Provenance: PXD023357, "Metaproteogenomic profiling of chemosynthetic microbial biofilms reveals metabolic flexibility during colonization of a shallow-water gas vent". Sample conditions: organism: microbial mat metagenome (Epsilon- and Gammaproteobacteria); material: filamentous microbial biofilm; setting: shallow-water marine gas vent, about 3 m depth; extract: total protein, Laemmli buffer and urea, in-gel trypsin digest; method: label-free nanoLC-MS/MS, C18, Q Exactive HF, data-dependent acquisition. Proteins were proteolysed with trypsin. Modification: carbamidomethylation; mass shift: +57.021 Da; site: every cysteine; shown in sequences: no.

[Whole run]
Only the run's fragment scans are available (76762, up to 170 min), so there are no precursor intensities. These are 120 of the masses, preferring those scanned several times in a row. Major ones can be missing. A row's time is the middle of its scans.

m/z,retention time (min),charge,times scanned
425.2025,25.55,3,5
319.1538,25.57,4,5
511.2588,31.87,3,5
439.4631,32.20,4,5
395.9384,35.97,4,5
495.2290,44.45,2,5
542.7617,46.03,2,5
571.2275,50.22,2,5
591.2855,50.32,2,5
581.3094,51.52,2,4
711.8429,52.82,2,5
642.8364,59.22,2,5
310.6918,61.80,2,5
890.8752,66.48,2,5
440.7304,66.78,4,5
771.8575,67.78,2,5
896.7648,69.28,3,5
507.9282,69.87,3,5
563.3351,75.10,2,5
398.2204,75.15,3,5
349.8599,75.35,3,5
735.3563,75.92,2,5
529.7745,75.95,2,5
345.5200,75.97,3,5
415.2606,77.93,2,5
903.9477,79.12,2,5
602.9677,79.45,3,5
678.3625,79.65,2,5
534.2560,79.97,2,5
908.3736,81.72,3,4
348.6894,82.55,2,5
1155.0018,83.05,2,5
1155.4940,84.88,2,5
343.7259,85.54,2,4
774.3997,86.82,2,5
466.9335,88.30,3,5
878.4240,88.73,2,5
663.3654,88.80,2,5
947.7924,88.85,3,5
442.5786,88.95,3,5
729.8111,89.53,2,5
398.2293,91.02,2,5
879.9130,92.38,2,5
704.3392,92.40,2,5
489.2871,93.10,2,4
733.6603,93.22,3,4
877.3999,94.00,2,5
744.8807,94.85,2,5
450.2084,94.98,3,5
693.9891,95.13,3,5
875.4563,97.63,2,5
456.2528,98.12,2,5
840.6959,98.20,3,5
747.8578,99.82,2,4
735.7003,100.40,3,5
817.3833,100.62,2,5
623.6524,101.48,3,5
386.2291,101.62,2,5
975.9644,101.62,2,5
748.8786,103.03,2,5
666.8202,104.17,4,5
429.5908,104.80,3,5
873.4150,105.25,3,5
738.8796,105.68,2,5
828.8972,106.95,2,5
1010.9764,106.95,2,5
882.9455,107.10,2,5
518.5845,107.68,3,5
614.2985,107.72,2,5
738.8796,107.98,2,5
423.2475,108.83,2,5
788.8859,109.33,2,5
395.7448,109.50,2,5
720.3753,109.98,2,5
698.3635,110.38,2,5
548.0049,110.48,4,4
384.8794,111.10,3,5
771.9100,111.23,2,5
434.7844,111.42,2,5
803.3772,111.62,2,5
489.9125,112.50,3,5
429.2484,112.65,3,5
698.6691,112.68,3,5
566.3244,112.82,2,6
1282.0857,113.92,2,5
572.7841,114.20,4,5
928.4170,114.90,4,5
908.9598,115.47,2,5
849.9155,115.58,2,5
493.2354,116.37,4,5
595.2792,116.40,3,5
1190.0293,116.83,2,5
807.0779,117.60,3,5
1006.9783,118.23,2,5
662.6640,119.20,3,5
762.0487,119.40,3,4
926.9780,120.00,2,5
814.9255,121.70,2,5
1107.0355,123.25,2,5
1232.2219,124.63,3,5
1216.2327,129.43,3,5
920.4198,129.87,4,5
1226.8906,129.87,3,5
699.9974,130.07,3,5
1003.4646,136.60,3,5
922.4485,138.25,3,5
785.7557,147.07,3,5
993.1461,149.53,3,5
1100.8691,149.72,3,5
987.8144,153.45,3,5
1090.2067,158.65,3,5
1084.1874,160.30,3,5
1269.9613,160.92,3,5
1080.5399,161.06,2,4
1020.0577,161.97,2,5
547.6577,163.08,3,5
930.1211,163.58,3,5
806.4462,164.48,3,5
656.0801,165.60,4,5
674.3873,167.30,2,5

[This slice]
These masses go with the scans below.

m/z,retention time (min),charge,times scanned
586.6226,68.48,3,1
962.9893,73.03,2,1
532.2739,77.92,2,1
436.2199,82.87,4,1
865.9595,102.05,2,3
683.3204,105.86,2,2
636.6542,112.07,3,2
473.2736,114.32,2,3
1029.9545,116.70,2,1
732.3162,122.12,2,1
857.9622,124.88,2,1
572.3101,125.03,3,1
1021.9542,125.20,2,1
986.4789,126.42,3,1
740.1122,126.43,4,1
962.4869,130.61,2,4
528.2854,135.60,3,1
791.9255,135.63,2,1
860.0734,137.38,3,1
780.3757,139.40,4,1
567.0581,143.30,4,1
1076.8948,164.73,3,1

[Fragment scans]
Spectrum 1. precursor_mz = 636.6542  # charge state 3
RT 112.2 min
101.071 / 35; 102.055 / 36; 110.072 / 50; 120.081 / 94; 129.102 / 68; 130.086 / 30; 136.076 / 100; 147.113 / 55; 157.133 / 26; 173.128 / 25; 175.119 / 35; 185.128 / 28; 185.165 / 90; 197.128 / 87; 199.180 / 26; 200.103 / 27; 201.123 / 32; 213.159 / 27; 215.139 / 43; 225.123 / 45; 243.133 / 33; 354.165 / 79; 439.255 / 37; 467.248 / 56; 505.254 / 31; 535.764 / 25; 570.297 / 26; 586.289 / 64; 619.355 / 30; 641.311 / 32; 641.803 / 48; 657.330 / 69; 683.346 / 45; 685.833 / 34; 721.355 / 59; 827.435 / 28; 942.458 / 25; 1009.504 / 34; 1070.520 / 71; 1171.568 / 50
Fragment ions: y(1) (147.113), y(6) (570.297), y(7) (657.330), y(9) (827.435), y(10) (942.458), y(12) (1070.520), y(12)²⁺ (535.764), y(13) (1171.568), y(13)²⁺ (586.289), y(15)²⁺ (685.833), y(16)²⁺ (721.355), b(2) (225.123), b(3) (354.165), b(4) (467.248), y(1)-H2O (129.102), y(1)-NH3 (130.086), y(14)-H2O²⁺ (641.311), y(14)-NH3²⁺ (641.803), a(2) (197.128), a(4) (439.255), IA-CO internal (157.133), IA internal (185.128), AQ internal (200.103), IE-CO internal (215.139), IE internal (243.133), immonium Q (101.071), immonium E (102.055), immonium H (110.072)
First choice: (-17.03)-QIEIAAQTGADAVSHGATGK (prob. 99%)

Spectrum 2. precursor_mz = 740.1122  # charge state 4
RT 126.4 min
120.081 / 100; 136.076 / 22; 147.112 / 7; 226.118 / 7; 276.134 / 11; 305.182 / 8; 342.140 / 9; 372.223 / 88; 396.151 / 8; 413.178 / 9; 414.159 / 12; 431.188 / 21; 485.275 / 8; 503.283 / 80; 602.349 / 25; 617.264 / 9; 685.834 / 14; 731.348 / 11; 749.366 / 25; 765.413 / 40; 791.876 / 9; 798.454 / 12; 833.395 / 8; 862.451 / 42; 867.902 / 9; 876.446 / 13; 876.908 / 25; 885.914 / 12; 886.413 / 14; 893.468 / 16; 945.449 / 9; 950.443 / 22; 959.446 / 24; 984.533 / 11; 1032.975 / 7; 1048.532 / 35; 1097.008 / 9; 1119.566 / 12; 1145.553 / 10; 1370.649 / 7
Fragment ions: y(1) (147.112), y(3) (305.182), y(5) (503.283), y(6) (602.349), y(7) (765.413), y(8) (893.468), b(10) (1145.553), b(12) (1370.649), b(12)²⁺ (685.834), b(14)²⁺ (791.876), b(16)²⁺ (885.914), b(17)²⁺ (959.446), b(18)²⁺ (1032.975), b(19)²⁺ (1097.008), y(5)-H2O (485.275), y(8)-NH3 (876.446), b(15)-H2O²⁺ (833.395), b(16)-H2O²⁺ (876.908), b(17)-H2O²⁺ (950.443), PQ internal (226.118), FQ internal (276.134), immonium F (120.081), immonium Y (136.076), b(16)²⁺ 13C (886.413)
First choice: SAICPHQLTHPQPDTSFFQYVPTGTK (prob. 90%)

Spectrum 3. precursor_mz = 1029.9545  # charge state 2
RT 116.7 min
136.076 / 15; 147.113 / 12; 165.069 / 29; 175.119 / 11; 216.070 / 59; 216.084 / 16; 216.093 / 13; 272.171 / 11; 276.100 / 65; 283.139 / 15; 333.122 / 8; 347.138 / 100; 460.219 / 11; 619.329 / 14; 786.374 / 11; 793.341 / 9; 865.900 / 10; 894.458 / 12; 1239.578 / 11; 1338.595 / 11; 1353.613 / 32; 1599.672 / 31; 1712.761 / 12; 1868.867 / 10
Fragment ions: y(1) (147.113), y(5) (619.329), y(7) (894.458), y(10) (1239.578), y(11) (1353.613), y(13) (1599.672), y(14) (1712.761), b(2) (276.100), b(3) (347.138), b(4) (460.219), b(3)-CH4SO (283.139)
First choice: M(+15.99)QAIDMNS(+27.99)TEFQTELEK (prob. 45%) / M(+15.99)QAIDMNST(+27.99)EFQTELEK (prob. 40%)

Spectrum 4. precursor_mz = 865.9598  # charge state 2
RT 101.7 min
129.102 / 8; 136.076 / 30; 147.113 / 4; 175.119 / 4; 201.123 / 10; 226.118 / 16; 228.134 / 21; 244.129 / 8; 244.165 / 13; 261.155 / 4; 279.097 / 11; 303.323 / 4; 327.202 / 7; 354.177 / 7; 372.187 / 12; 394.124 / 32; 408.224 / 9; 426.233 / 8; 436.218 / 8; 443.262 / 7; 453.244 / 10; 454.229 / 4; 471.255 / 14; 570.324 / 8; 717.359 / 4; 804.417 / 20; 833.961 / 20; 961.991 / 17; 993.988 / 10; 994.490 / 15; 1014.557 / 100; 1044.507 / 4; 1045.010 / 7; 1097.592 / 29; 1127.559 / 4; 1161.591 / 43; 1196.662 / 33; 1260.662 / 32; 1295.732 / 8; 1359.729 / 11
Fragment ions: y(1) (175.119), y(7) (804.417), y(9) (1014.557), y(10) (1161.591), y(11) (1260.662), y(12) (1359.729), b(3) (244.129), b(4) (372.187), b(5) (471.255), b(6) (570.324), b(7) (717.359), y(10)-CH4SO (1097.592), y(11)-CH4SO (1196.662), y(12)-CH4SO (1295.732), b(3)-H2O (226.118), b(4)-H2O (354.177), b(5)-H2O (453.244), b(5)-NH3 (454.229), a(5) (443.262), p-CH4SO²⁺ (833.961), IS internal (201.123), VQ internal (228.134), VQV internal (327.202), PISQ internal (426.233)
First choice: GSVQVVM(+15.99)PISQTEALR (prob. 90%)

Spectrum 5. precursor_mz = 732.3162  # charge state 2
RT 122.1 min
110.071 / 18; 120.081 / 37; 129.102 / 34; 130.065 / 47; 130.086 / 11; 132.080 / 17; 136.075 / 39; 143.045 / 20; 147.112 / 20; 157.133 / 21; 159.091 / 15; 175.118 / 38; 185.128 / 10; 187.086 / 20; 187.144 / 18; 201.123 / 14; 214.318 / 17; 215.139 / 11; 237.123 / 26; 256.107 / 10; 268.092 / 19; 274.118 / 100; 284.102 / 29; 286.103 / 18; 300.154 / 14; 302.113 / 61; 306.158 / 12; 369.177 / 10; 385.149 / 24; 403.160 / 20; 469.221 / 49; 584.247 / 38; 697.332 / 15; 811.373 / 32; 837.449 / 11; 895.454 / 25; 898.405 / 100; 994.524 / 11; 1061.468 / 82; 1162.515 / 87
Fragment ions: y(1) (175.118), y(2) (306.158), y(3) (469.221), y(4) (584.247), y(5) (697.332), y(6) (811.373), y(7) (898.405), y(8) (1061.468), y(9) (1162.515), b(2) (302.113), b(3) (403.160), b(2)-H2O (284.102), b(3)-H2O (385.149), a(2) (274.118), immonium Y (136.075), immonium W (159.091)
First choice: DWTYSNIDYMR (prob. 99%)

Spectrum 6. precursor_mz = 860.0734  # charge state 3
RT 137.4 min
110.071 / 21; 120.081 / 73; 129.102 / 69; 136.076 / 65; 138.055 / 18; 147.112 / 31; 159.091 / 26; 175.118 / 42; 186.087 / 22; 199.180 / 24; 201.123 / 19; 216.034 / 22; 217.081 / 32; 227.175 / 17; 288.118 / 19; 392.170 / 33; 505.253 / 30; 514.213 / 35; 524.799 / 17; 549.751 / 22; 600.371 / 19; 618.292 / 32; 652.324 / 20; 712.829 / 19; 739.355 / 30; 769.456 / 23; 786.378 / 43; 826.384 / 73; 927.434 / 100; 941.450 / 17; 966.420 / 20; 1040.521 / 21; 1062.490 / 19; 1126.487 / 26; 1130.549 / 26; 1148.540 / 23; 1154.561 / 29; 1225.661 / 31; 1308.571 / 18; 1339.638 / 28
Fragment ions: y(1) (175.118), y(3) (392.170), y(4) (505.253), y(5) (652.324), y(6) (739.355), y(7) (826.384), y(8) (927.434), y(9) (1040.521), y(10) (1154.561), y(12) (1339.638), b(5) (618.292), b(8)²⁺ (514.213), b(9) (1126.487), b(12)²⁺ (712.829), b(9)-CH4SO (1062.490), NA internal (186.087), immonium F (120.081)
First choice: MKSE(+14.02)QFM(+15.99)DVINANLTSSFIGCR (prob. 50%) / MK(+14.02)SEQFM(+15.99)DVINANLTSSFIGCR (prob. 30%) / MKSEQFM(+15.99)D(+14.02)VINANLTSSFIGCR (prob. 5%)

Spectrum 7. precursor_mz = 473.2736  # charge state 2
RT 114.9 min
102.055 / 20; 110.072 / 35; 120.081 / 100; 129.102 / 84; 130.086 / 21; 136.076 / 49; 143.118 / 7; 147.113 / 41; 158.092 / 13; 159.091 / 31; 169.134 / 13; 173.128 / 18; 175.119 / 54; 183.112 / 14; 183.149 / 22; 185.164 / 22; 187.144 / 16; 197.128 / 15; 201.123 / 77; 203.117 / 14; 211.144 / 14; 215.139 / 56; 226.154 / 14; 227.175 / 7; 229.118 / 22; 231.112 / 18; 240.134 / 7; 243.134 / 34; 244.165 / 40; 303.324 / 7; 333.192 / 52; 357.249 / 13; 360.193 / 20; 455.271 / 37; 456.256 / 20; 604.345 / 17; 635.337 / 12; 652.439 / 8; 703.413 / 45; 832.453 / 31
Fragment ions: y(1) (147.113), y(2) (333.192), y(5) (604.345), y(6) (703.413), y(7) (832.453), b(2) (243.134), y(1)-H2O (129.102), y(1)-NH3 (130.086), a(2) (215.139), immonium E (102.055), immonium W (159.091)
First choice: IEVASIWK (prob. 85%)

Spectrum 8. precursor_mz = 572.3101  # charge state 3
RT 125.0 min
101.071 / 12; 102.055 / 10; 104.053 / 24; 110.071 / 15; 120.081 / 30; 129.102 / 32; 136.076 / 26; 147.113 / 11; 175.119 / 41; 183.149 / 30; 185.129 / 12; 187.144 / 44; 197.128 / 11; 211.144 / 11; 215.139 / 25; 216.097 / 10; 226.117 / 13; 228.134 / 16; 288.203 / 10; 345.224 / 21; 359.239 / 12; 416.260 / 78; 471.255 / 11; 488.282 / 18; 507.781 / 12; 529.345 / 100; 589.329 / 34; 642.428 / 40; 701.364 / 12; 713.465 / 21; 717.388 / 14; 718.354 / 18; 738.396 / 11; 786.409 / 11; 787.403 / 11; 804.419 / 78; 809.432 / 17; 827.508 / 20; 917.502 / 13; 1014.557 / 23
Relative to scan 4, this peptide measures about 16.00 Da lighter. Shared peaks include that scan's b(5), y(1), y(7) and y(9). Shifted by that mass: scan 4's b(7) to 701.364.
Fragment ions: y(1) (175.119), y(2) (288.203), y(3) (359.239), y(4) (488.282), y(5) (589.329), y(6) (717.388), y(7) (804.419), y(8) (917.502), y(9) (1014.557), y(9)²⁺ (507.781), b(5) (471.255), b(7) (701.364), y(7)-H2O (786.409), b(3)-H2O (226.117), immonium Q (101.071), immonium E (102.055), immonium M (104.053)
First choice: GSVQVVMPISQTEALR (prob. 99%)

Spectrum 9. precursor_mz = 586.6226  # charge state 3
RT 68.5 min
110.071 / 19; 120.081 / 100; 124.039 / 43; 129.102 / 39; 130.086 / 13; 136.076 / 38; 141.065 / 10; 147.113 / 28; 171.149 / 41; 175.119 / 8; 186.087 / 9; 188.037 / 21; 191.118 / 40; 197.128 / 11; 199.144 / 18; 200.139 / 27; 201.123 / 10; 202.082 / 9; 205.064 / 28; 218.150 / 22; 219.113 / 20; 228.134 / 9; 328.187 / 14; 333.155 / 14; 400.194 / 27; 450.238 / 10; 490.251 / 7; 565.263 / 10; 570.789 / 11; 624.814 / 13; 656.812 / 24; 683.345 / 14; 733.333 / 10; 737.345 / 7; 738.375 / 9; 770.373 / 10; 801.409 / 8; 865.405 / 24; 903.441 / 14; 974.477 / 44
Fragment ions: y(1) (147.113), y(4) (450.238), y(5) (565.263), y(8) (865.405), y(10)²⁺ (570.789), y(12)²⁺ (656.812), y(14)²⁺ (770.373), b(2) (219.113), b(3) (333.155), y(1)-H2O (129.102), y(1)-NH3 (130.086), y(8)-CH4SO (801.409), y(12)-CH4SO²⁺ (624.814), y(14)-CH4SO²⁺ (738.375), a(2) (191.118), immonium F (120.081)
First choice: FANLGDFKGDKN(+0.98)GM(+15.99)VK (prob. 98%)

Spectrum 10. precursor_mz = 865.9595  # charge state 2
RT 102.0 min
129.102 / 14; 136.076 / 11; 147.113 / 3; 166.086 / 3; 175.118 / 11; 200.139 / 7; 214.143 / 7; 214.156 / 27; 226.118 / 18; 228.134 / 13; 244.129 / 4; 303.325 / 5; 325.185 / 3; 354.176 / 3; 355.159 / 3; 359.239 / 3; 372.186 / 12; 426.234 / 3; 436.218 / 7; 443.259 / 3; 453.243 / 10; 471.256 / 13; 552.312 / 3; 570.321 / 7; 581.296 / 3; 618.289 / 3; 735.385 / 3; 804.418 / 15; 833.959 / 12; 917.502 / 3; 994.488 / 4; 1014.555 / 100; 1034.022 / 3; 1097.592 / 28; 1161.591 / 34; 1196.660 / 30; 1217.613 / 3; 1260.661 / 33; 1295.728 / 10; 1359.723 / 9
Same precursor as scan 4 and at about the same time. The peaks in common include that scan's b(5), b(6), y(1), y(7), y(9), y(10), y(11) and y(12).
Fragment ions: y(1) (175.118), y(3) (359.239), y(7) (804.418), y(8) (917.502), y(9) (1014.555), y(10) (1161.591), y(10)²⁺ (581.296), y(11) (1260.661), y(12) (1359.723), b(3) (244.129), b(4) (372.186), b(5) (471.256), b(6) (570.321), y(10)-CH4SO (1097.592), y(11)-CH4SO (1196.660), y(12)-CH4SO (1295.728), y(13)-H2O²⁺ (735.385), b(3)-H2O (226.118), b(4)-H2O (354.176), b(4)-NH3 (355.159), b(5)-H2O (453.243), b(6)-H2O (552.312), a(5) (443.259), p-CH4SO²⁺ (833.959), VQ-CO internal (200.139), VQ internal (228.134), PISQ internal (426.234)
First choice: GSVQVVM(+15.99)PISQTEALR (prob. 99%)

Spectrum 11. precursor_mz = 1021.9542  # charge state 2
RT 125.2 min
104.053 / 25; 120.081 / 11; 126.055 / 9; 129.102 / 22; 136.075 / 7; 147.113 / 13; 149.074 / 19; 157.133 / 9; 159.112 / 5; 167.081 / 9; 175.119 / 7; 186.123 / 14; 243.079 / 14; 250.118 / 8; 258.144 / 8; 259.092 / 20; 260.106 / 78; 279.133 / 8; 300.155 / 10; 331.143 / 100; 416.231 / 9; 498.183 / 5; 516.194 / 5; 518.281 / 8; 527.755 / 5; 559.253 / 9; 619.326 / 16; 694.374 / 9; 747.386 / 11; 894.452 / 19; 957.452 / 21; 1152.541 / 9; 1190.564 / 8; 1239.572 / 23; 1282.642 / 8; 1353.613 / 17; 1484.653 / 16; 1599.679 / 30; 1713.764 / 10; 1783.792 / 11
Fragment ions: y(1) (147.113), y(4) (518.281), y(5) (619.326), y(6) (747.386), y(7) (894.452), y(9) (1152.541), y(10) (1239.572), y(11) (1353.613), y(12) (1484.653), y(13) (1599.679), y(15) (1783.792), b(2) (260.106), b(3) (331.143), b(5) (559.253), y(1)-H2O (129.102), y(2)-H2O (258.144), b(2)-NH3 (243.079), T(+27.99)E internal (259.092), AID internal (300.155), immonium M (104.053), immonium F (120.081)
First choice: MQAIDMNST(+27.99)EFQTELEK (prob. 85%)

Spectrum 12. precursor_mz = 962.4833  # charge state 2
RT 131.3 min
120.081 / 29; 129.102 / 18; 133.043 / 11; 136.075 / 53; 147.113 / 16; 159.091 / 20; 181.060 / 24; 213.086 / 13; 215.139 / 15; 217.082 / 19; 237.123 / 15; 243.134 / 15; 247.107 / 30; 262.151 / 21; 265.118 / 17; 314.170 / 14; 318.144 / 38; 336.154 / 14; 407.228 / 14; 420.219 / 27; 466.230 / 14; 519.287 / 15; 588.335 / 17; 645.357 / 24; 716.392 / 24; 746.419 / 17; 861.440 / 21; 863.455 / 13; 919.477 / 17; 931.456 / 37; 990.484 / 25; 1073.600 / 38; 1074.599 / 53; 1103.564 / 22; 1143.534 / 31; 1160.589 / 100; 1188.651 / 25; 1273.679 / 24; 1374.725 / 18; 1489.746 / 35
Fragment ions: y(1) (147.113), y(6) (588.335), y(7) (645.357), y(8) (716.392), y(9) (863.455), y(11) (1073.600), b(2) (265.118), y(1)-H2O (129.102), b(2)-H2O (247.107), a(2) (237.123), immonium F (120.081), immonium Y (136.075), y(11) 13C (1074.599)
First choice: YTNEDLNPLFAGPGSSLK isolated at M+1 (prob. 90%)

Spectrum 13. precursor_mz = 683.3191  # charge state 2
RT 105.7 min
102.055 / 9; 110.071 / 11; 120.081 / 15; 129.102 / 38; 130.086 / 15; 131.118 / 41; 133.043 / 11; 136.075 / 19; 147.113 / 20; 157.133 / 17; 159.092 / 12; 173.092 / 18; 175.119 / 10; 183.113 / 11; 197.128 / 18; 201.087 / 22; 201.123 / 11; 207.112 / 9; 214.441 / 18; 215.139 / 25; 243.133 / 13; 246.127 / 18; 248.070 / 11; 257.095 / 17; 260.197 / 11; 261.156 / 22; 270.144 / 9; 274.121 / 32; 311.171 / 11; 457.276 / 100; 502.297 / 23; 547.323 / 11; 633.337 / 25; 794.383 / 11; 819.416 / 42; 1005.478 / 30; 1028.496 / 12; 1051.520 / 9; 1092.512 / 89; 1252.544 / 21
Fragment ions: y(1) (147.113), y(2) (260.197), y(4) (502.297), y(5) (633.337), y(6) (819.416), y(8) (1005.478), y(9) (1092.512), y(10) (1252.544), b(2) (274.121), y(1)-H2O (129.102), y(1)-NH3 (130.086), a(2) (246.127), immonium E (102.055), immonium C(cam) (133.043), immonium W (159.092)
First choice: ICSGEWMNQLK (prob. 99%)

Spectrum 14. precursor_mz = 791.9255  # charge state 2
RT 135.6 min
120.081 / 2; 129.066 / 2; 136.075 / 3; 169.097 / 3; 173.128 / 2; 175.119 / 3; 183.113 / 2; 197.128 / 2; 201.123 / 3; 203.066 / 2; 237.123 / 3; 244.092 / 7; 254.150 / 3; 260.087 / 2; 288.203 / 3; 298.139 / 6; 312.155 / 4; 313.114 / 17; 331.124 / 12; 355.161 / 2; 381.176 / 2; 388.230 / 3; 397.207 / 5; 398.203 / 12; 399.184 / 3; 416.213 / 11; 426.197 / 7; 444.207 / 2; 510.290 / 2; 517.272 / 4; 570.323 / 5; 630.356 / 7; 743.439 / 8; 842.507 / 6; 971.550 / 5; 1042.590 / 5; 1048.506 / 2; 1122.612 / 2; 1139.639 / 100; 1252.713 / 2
Fragment ions: y(1) (175.119), y(3) (388.230), y(4) (517.272), y(5) (630.356), y(6) (743.439), y(7) (842.507), y(8) (971.550), y(9) (1042.590), y(10) (1139.639), y(10)²⁺ (570.323), y(11) (1252.713), b(2) (129.066), b(3) (244.092), b(4) (331.124), b(5) (444.207), y(10)-NH3 (1122.612), b(4)-H2O (313.114), b(5)-H2O (426.197), a(5) (416.213), PA internal (169.097), SI-CO internal (173.128), SI-H2O internal (183.113), SI internal (201.123), DS internal (203.066), GDS internal (260.087), PAE internal (298.139), PAEV internal (397.207), PAEVI internal (510.290)
First choice: AGDSIPAEVILEVNR (prob. 99%)

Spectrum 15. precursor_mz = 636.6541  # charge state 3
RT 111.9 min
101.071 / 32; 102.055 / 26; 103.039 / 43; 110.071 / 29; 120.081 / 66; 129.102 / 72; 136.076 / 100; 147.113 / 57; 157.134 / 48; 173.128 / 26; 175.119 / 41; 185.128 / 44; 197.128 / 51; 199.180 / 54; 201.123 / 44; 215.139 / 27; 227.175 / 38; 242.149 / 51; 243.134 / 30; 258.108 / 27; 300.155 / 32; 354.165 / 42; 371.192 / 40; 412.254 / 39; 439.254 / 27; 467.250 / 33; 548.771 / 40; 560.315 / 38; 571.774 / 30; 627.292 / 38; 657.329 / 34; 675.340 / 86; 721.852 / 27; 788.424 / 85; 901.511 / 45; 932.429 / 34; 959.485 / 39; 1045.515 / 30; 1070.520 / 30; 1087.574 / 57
The same precursor as scan 1 and at about the same time. The peaks in common include that scan's b(3), b(4), y(1), y(7) and y(12).
Fragment ions: y(1) (147.113), y(7) (657.329), y(12) (1070.520), b(3) (354.165), b(4) (467.250), y(1)-H2O (129.102), a(2) (197.128), a(4) (439.254), immonium Q (101.071), immonium E (102.055), immonium H (110.071)
First choice: (-17.03)-QIEIAAQTGADAVSHGATGK (prob. 90%)

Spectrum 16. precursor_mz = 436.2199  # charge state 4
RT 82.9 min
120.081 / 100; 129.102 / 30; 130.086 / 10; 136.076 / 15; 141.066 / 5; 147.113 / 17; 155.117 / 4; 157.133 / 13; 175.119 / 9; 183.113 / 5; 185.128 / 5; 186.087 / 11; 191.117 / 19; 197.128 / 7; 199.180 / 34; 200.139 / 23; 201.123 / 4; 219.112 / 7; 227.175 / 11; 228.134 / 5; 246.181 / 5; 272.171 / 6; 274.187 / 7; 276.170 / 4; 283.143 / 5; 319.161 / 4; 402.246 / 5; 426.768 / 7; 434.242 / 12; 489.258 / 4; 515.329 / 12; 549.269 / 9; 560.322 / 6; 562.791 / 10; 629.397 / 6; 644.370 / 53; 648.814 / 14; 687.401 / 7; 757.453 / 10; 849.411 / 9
Relative to scan 9, this peptide measures about 16.00 Da lighter. Recurring here: scan 9's b(2) and y(1). Moved by the same mass, divided by the ion's charge: scan 9's y(4) to 434.242, y(5) to 549.269, y(8) to 849.411, y(10)²⁺ to 562.791, y(12)²⁺ to 648.814.
Fragment ions: y(1) (147.113), y(2) (246.181), y(4) (434.242), y(5) (549.269), y(8) (849.411), y(9)²⁺ (489.258), y(10)²⁺ (562.791), y(12)²⁺ (648.814), b(2) (219.112), y(1)-H2O (129.102), y(1)-NH3 (130.086), a(2) (191.117), AN internal (186.087), NL-CO internal (200.139), NL internal (228.134), FK internal (276.170), immonium F (120.081)
First choice: FANLGDFKGDKN(+0.98)GMVK (prob. 99%)

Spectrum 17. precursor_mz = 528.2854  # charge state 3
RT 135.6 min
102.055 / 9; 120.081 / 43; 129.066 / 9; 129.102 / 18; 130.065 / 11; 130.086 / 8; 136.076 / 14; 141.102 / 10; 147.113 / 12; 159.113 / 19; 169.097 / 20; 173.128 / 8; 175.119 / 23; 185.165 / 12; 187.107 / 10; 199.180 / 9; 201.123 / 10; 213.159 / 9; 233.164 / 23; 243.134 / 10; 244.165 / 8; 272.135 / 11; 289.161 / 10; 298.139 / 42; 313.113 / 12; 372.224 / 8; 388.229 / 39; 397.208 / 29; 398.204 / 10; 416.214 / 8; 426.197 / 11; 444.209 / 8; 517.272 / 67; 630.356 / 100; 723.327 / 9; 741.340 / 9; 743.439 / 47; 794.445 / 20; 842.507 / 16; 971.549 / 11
Same neutral mass as scan 14, in a different charge state and at about the same time. Recurring here: that scan's b(5), y(1), y(3), y(4), y(5), y(6), y(7) and y(8).
Fragment ions: y(1) (175.119), y(2) (289.161), y(3) (388.229), y(4) (517.272), y(5) (630.356), y(6) (743.439), y(6)²⁺ (372.224), y(7) (842.507), y(8) (971.549), b(2) (129.066), b(5) (444.209), b(8) (741.340), y(2)-NH3 (272.135), b(4)-H2O (313.113), b(5)-H2O (426.197), b(8)-H2O (723.327), a(5) (416.214), PA-CO internal (141.102), PA internal (169.097), SI-CO internal (173.128), VI-CO internal (185.165), SI internal (201.123), VI internal (213.159), LE internal (243.134), PAE internal (298.139), PAEV internal (397.208), immonium E (102.055)
First choice: AGDSIPAEVILEVNR (prob. 99%)

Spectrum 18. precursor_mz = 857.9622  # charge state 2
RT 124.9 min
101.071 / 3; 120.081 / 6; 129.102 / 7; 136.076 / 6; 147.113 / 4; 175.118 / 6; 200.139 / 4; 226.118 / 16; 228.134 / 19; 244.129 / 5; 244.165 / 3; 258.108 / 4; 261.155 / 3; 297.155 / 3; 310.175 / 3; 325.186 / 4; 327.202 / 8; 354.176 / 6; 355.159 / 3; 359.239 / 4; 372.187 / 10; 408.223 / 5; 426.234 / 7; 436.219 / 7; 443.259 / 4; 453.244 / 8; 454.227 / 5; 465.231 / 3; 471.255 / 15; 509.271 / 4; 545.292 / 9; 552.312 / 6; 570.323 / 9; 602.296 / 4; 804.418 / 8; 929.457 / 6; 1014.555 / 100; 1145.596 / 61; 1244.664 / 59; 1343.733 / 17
Same neutral mass as scan 8, in a different charge state and at about the same time. Recurring here: that scan's b(5), y(1), y(3), y(7) and y(9).
Fragment ions: y(1) (175.118), y(3) (359.239), y(7) (804.418), y(9) (1014.555), y(10) (1145.596), y(11) (1244.664), y(12) (1343.733), b(3) (244.129), b(4) (372.187), b(5) (471.255), b(6) (570.323), b(3)-H2O (226.118), b(4)-H2O (354.176), b(4)-NH3 (355.159), b(5)-H2O (453.244), b(5)-NH3 (454.227), b(6)-H2O (552.312), a(5) (443.259), VQ-CO internal (200.139), VQ internal (228.134), VQV internal (327.202), PISQ internal (426.234), immonium Q (101.071)
First choice: GSVQVVMPISQTEALR (prob. 99%)

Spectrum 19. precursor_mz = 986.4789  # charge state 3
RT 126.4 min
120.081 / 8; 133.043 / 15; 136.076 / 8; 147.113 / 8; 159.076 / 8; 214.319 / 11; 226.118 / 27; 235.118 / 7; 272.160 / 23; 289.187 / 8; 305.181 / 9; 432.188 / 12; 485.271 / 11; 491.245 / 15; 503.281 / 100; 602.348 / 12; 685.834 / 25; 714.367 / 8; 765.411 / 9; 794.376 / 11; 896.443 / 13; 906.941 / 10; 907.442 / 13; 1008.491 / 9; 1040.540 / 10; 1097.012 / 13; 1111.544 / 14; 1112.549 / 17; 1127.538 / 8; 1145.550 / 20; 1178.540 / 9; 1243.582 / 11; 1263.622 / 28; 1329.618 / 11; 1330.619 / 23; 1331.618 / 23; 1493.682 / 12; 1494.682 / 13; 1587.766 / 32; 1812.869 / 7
Same neutral mass as scan 2, in a different charge state and at about the same time. Shared peaks include that scan's b(10), b(12)²⁺, b(19)²⁺, y(1), y(3), y(5), y(6) and y(7).
Fragment ions: y(1) (147.113), y(3) (305.181), y(5) (503.281), y(6) (602.348), y(7) (765.411), y(9) (1040.540), y(14) (1587.766), y(16) (1812.869), y(16)²⁺ (906.941), y(22)²⁺ (1263.622), b(2) (159.076), b(3) (272.160), b(4) (432.188), b(8) (907.442), b(9) (1008.491), b(10) (1145.550), b(12)²⁺ (685.834), b(19)²⁺ (1097.012), b(20)²⁺ (1178.540), y(5)-H2O (485.271), b(10)-H2O (1127.538), PQ internal (226.118), PH internal (235.118), PHQLTH internal (714.367), immonium F (120.081), immonium C(cam) (133.043), immonium Y (136.076)
First choice: SAICPHQLTHPQPDTSFFQYVPTGTK (prob. 99%)

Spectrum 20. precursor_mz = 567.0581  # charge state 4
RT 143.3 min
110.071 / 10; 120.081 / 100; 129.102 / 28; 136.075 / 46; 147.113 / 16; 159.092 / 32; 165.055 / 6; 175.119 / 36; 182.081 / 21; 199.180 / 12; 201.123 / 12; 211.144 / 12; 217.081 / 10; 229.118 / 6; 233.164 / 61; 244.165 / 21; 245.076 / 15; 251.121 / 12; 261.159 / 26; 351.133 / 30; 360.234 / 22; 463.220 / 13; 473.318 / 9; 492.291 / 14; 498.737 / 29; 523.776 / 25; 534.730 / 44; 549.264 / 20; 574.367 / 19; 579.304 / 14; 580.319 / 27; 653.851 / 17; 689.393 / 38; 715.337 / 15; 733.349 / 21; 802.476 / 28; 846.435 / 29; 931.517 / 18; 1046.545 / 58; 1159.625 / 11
Fragment ions: y(1) (175.119), y(3) (360.234), y(4) (473.318), y(5) (574.367), y(6) (689.393), y(7) (802.476), y(8) (931.517), y(9) (1046.545), y(9)²⁺ (523.776), y(10) (1159.625), y(10)²⁺ (580.319), y(11)²⁺ (653.851), b(5) (549.264), b(7) (733.349), b(8) (846.435), b(7)-H2O (715.337), SI internal (201.123), DT internal (217.081), ID internal (229.118), IF-CO internal (233.164), DE internal (245.076), IF internal (261.159), immonium F (120.081), immonium Y (136.075)
First choice: AKDYAPSIIFIDEIDTIGKR (prob. 99%)

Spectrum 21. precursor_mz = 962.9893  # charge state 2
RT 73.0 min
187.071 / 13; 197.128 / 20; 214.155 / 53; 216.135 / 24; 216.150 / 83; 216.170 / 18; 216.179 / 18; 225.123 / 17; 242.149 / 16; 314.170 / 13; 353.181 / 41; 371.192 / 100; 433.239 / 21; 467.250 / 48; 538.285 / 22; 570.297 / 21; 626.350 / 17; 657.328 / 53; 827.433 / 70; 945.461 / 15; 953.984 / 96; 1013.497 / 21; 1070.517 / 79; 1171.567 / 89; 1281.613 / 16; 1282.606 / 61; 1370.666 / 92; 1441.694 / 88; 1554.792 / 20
Against scan 1, the neutral mass is about 17.02 Da heavier. The peaks in common include scan 1's y(6), y(7), y(9), y(12) and y(13). Moved by the same mass: scan 1's b(2) to 242.149, b(3) to 371.192.
Fragment ions: y(5) (433.239), y(6) (570.297), y(7) (657.328), y(9) (827.433), y(11) (1013.497), y(12) (1070.517), y(13) (1171.567), y(15) (1370.666), y(16) (1441.694), y(17) (1554.792), b(2) (242.149), b(3) (371.192), b(6) (626.350), y(14)-H2O (1281.613), y(14)-NH3 (1282.606), b(2)-NH3 (225.123), b(3)-H2O (353.181), b(4)-NH3 (467.250), b(5)-NH3 (538.285), a(2) (214.155), p-H2O²⁺ (953.984), AD internal (187.071), EIA internal (314.170)
First choice: QIEIAAQTGADAVSHGATGK (prob. 99%)

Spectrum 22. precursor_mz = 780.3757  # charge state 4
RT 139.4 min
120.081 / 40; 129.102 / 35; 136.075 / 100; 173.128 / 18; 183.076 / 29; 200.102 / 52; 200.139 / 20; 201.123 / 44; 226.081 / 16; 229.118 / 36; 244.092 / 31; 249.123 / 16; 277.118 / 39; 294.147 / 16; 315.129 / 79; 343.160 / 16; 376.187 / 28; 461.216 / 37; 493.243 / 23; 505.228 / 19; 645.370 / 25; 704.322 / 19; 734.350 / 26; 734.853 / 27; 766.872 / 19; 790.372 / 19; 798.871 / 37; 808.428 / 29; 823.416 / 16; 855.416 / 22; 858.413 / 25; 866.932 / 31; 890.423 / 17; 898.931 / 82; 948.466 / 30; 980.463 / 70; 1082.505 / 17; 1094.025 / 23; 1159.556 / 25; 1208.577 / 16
Fragment ions: y(2) (294.147), y(4) (493.243), y(7) (858.413), y(9) (1082.505), y(13)²⁺ (734.350), y(14)²⁺ (798.871), y(15)²⁺ (855.416), y(16)²⁺ (898.931), y(17)²⁺ (980.463), y(19)²⁺ (1094.025), b(2) (200.102), b(3) (315.129), b(6) (704.322), b(10) (1159.556), y(1)-H2O (129.102), y(2)-NH3 (277.118), y(14)-CH4SO²⁺ (766.872), y(15)-CH4SO²⁺ (823.416), y(16)-CH4SO²⁺ (866.932), y(16)-NH3²⁺ (890.423), y(17)-CH4SO²⁺ (948.466), b(2)-NH3 (183.076), SL-CO internal (173.128), SL internal (201.123), DL internal (229.118), QD internal (244.092), VEN internal (343.160), DLF internal (376.187), DLFE internal (505.228), immonium F (120.081), immonium Y (136.075), y(13)²⁺ 13C (734.853)
First choice: AQDLFEVENLYSLENASLSHHLDQAM(+15.99)K (prob. 99%)

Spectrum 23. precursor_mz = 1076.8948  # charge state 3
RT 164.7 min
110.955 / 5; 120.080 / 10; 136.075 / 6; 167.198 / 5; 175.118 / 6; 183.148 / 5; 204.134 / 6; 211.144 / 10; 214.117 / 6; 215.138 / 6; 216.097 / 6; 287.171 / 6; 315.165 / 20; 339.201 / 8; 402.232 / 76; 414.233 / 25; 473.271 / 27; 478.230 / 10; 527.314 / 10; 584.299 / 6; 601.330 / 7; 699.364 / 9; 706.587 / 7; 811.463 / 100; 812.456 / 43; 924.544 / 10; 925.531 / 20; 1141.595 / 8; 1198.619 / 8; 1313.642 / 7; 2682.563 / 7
Fragment ions: y(2) (204.134), y(4) (402.232), y(5) (473.271), y(6) (601.330), y(8) (811.463), y(9) (924.544), y(11) (1141.595), y(12) (1198.619), y(13) (1313.642), b(3) (216.097), b(4) (315.165), b(5) (414.233), b(6) (527.314), b(8) (699.364), b(9) (812.456), b(10) (925.531), y(3)-H2O (287.171), y(6)-NH3 (584.299), PI-CO internal (183.148), PI internal (211.144), GGV internal (214.117), PIQ internal (339.201), immonium F (120.080)
First choice: TGGVVIGDIIAPIFFNTAEDGGCIPIQAPTGK (prob. 99%)

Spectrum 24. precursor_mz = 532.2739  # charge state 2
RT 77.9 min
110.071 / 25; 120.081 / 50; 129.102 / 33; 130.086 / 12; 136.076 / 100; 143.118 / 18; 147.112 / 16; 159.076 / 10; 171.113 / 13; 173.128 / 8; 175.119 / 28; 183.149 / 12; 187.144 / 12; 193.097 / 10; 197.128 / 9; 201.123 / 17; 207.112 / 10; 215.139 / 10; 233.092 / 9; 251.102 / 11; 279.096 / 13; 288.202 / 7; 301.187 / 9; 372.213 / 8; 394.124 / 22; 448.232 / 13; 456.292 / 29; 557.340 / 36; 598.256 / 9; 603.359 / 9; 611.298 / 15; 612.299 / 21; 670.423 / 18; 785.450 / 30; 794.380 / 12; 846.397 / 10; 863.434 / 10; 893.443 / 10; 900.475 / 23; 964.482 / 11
Fragment ions: y(1) (175.119), y(2) (288.202), y(4) (456.292), y(5) (557.340), y(6) (670.423), y(7) (785.450), y(8) (900.475), b(2) (279.096), b(3) (394.124), a(2) (251.102), IT-CO internal (187.144), IT-H2O internal (197.128), IT internal (215.139), immonium Y (136.076)
First choice: YN(+0.98)DITPALR (prob. 99%)

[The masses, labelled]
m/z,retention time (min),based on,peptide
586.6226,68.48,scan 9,FANLGDFKGDKN(+0.98)GM(+15.99)VK
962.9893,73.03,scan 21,QIEIAAQTGADAVSHGATGK
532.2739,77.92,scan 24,YN(+0.98)DITPALR
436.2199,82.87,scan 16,FANLGDFKGDKN(+0.98)GMVK
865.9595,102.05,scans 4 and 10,GSVQVVM(+15.99)PISQTEALR
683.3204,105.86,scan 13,ICSGEWMNQLK
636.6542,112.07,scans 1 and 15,(-17.03)-QIEIAAQTGADAVSHGATGK
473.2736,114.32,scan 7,IEVASIWK
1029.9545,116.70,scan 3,M(+15.99)QAIDMNS(+27.99)TEFQTELEK (site uncertain)
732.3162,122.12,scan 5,DWTYSNIDYMR
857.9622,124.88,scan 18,GSVQVVMPISQTEALR
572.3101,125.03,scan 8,GSVQVVMPISQTEALR
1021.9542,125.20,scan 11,MQAIDMNST(+27.99)EFQTELEK
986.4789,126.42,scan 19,SAICPHQLTHPQPDTSFFQYVPTGTK
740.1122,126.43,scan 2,SAICPHQLTHPQPDTSFFQYVPTGTK
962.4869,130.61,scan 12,YTNEDLNPLFAGPGSSLK isolated at M+1
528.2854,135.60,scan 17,AGDSIPAEVILEVNR
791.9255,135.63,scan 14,AGDSIPAEVILEVNR
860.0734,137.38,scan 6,MKSE(+14.02)QFM(+15.99)DVINANLTSSFIGCR (site uncertain)
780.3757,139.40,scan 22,AQDLFEVENLYSLENASLSHHLDQAM(+15.99)K
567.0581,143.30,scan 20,AKDYAPSIIFIDEIDTIGKR
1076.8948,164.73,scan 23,TGGVVIGDIIAPIFFNTAEDGGCIPIQAPTGK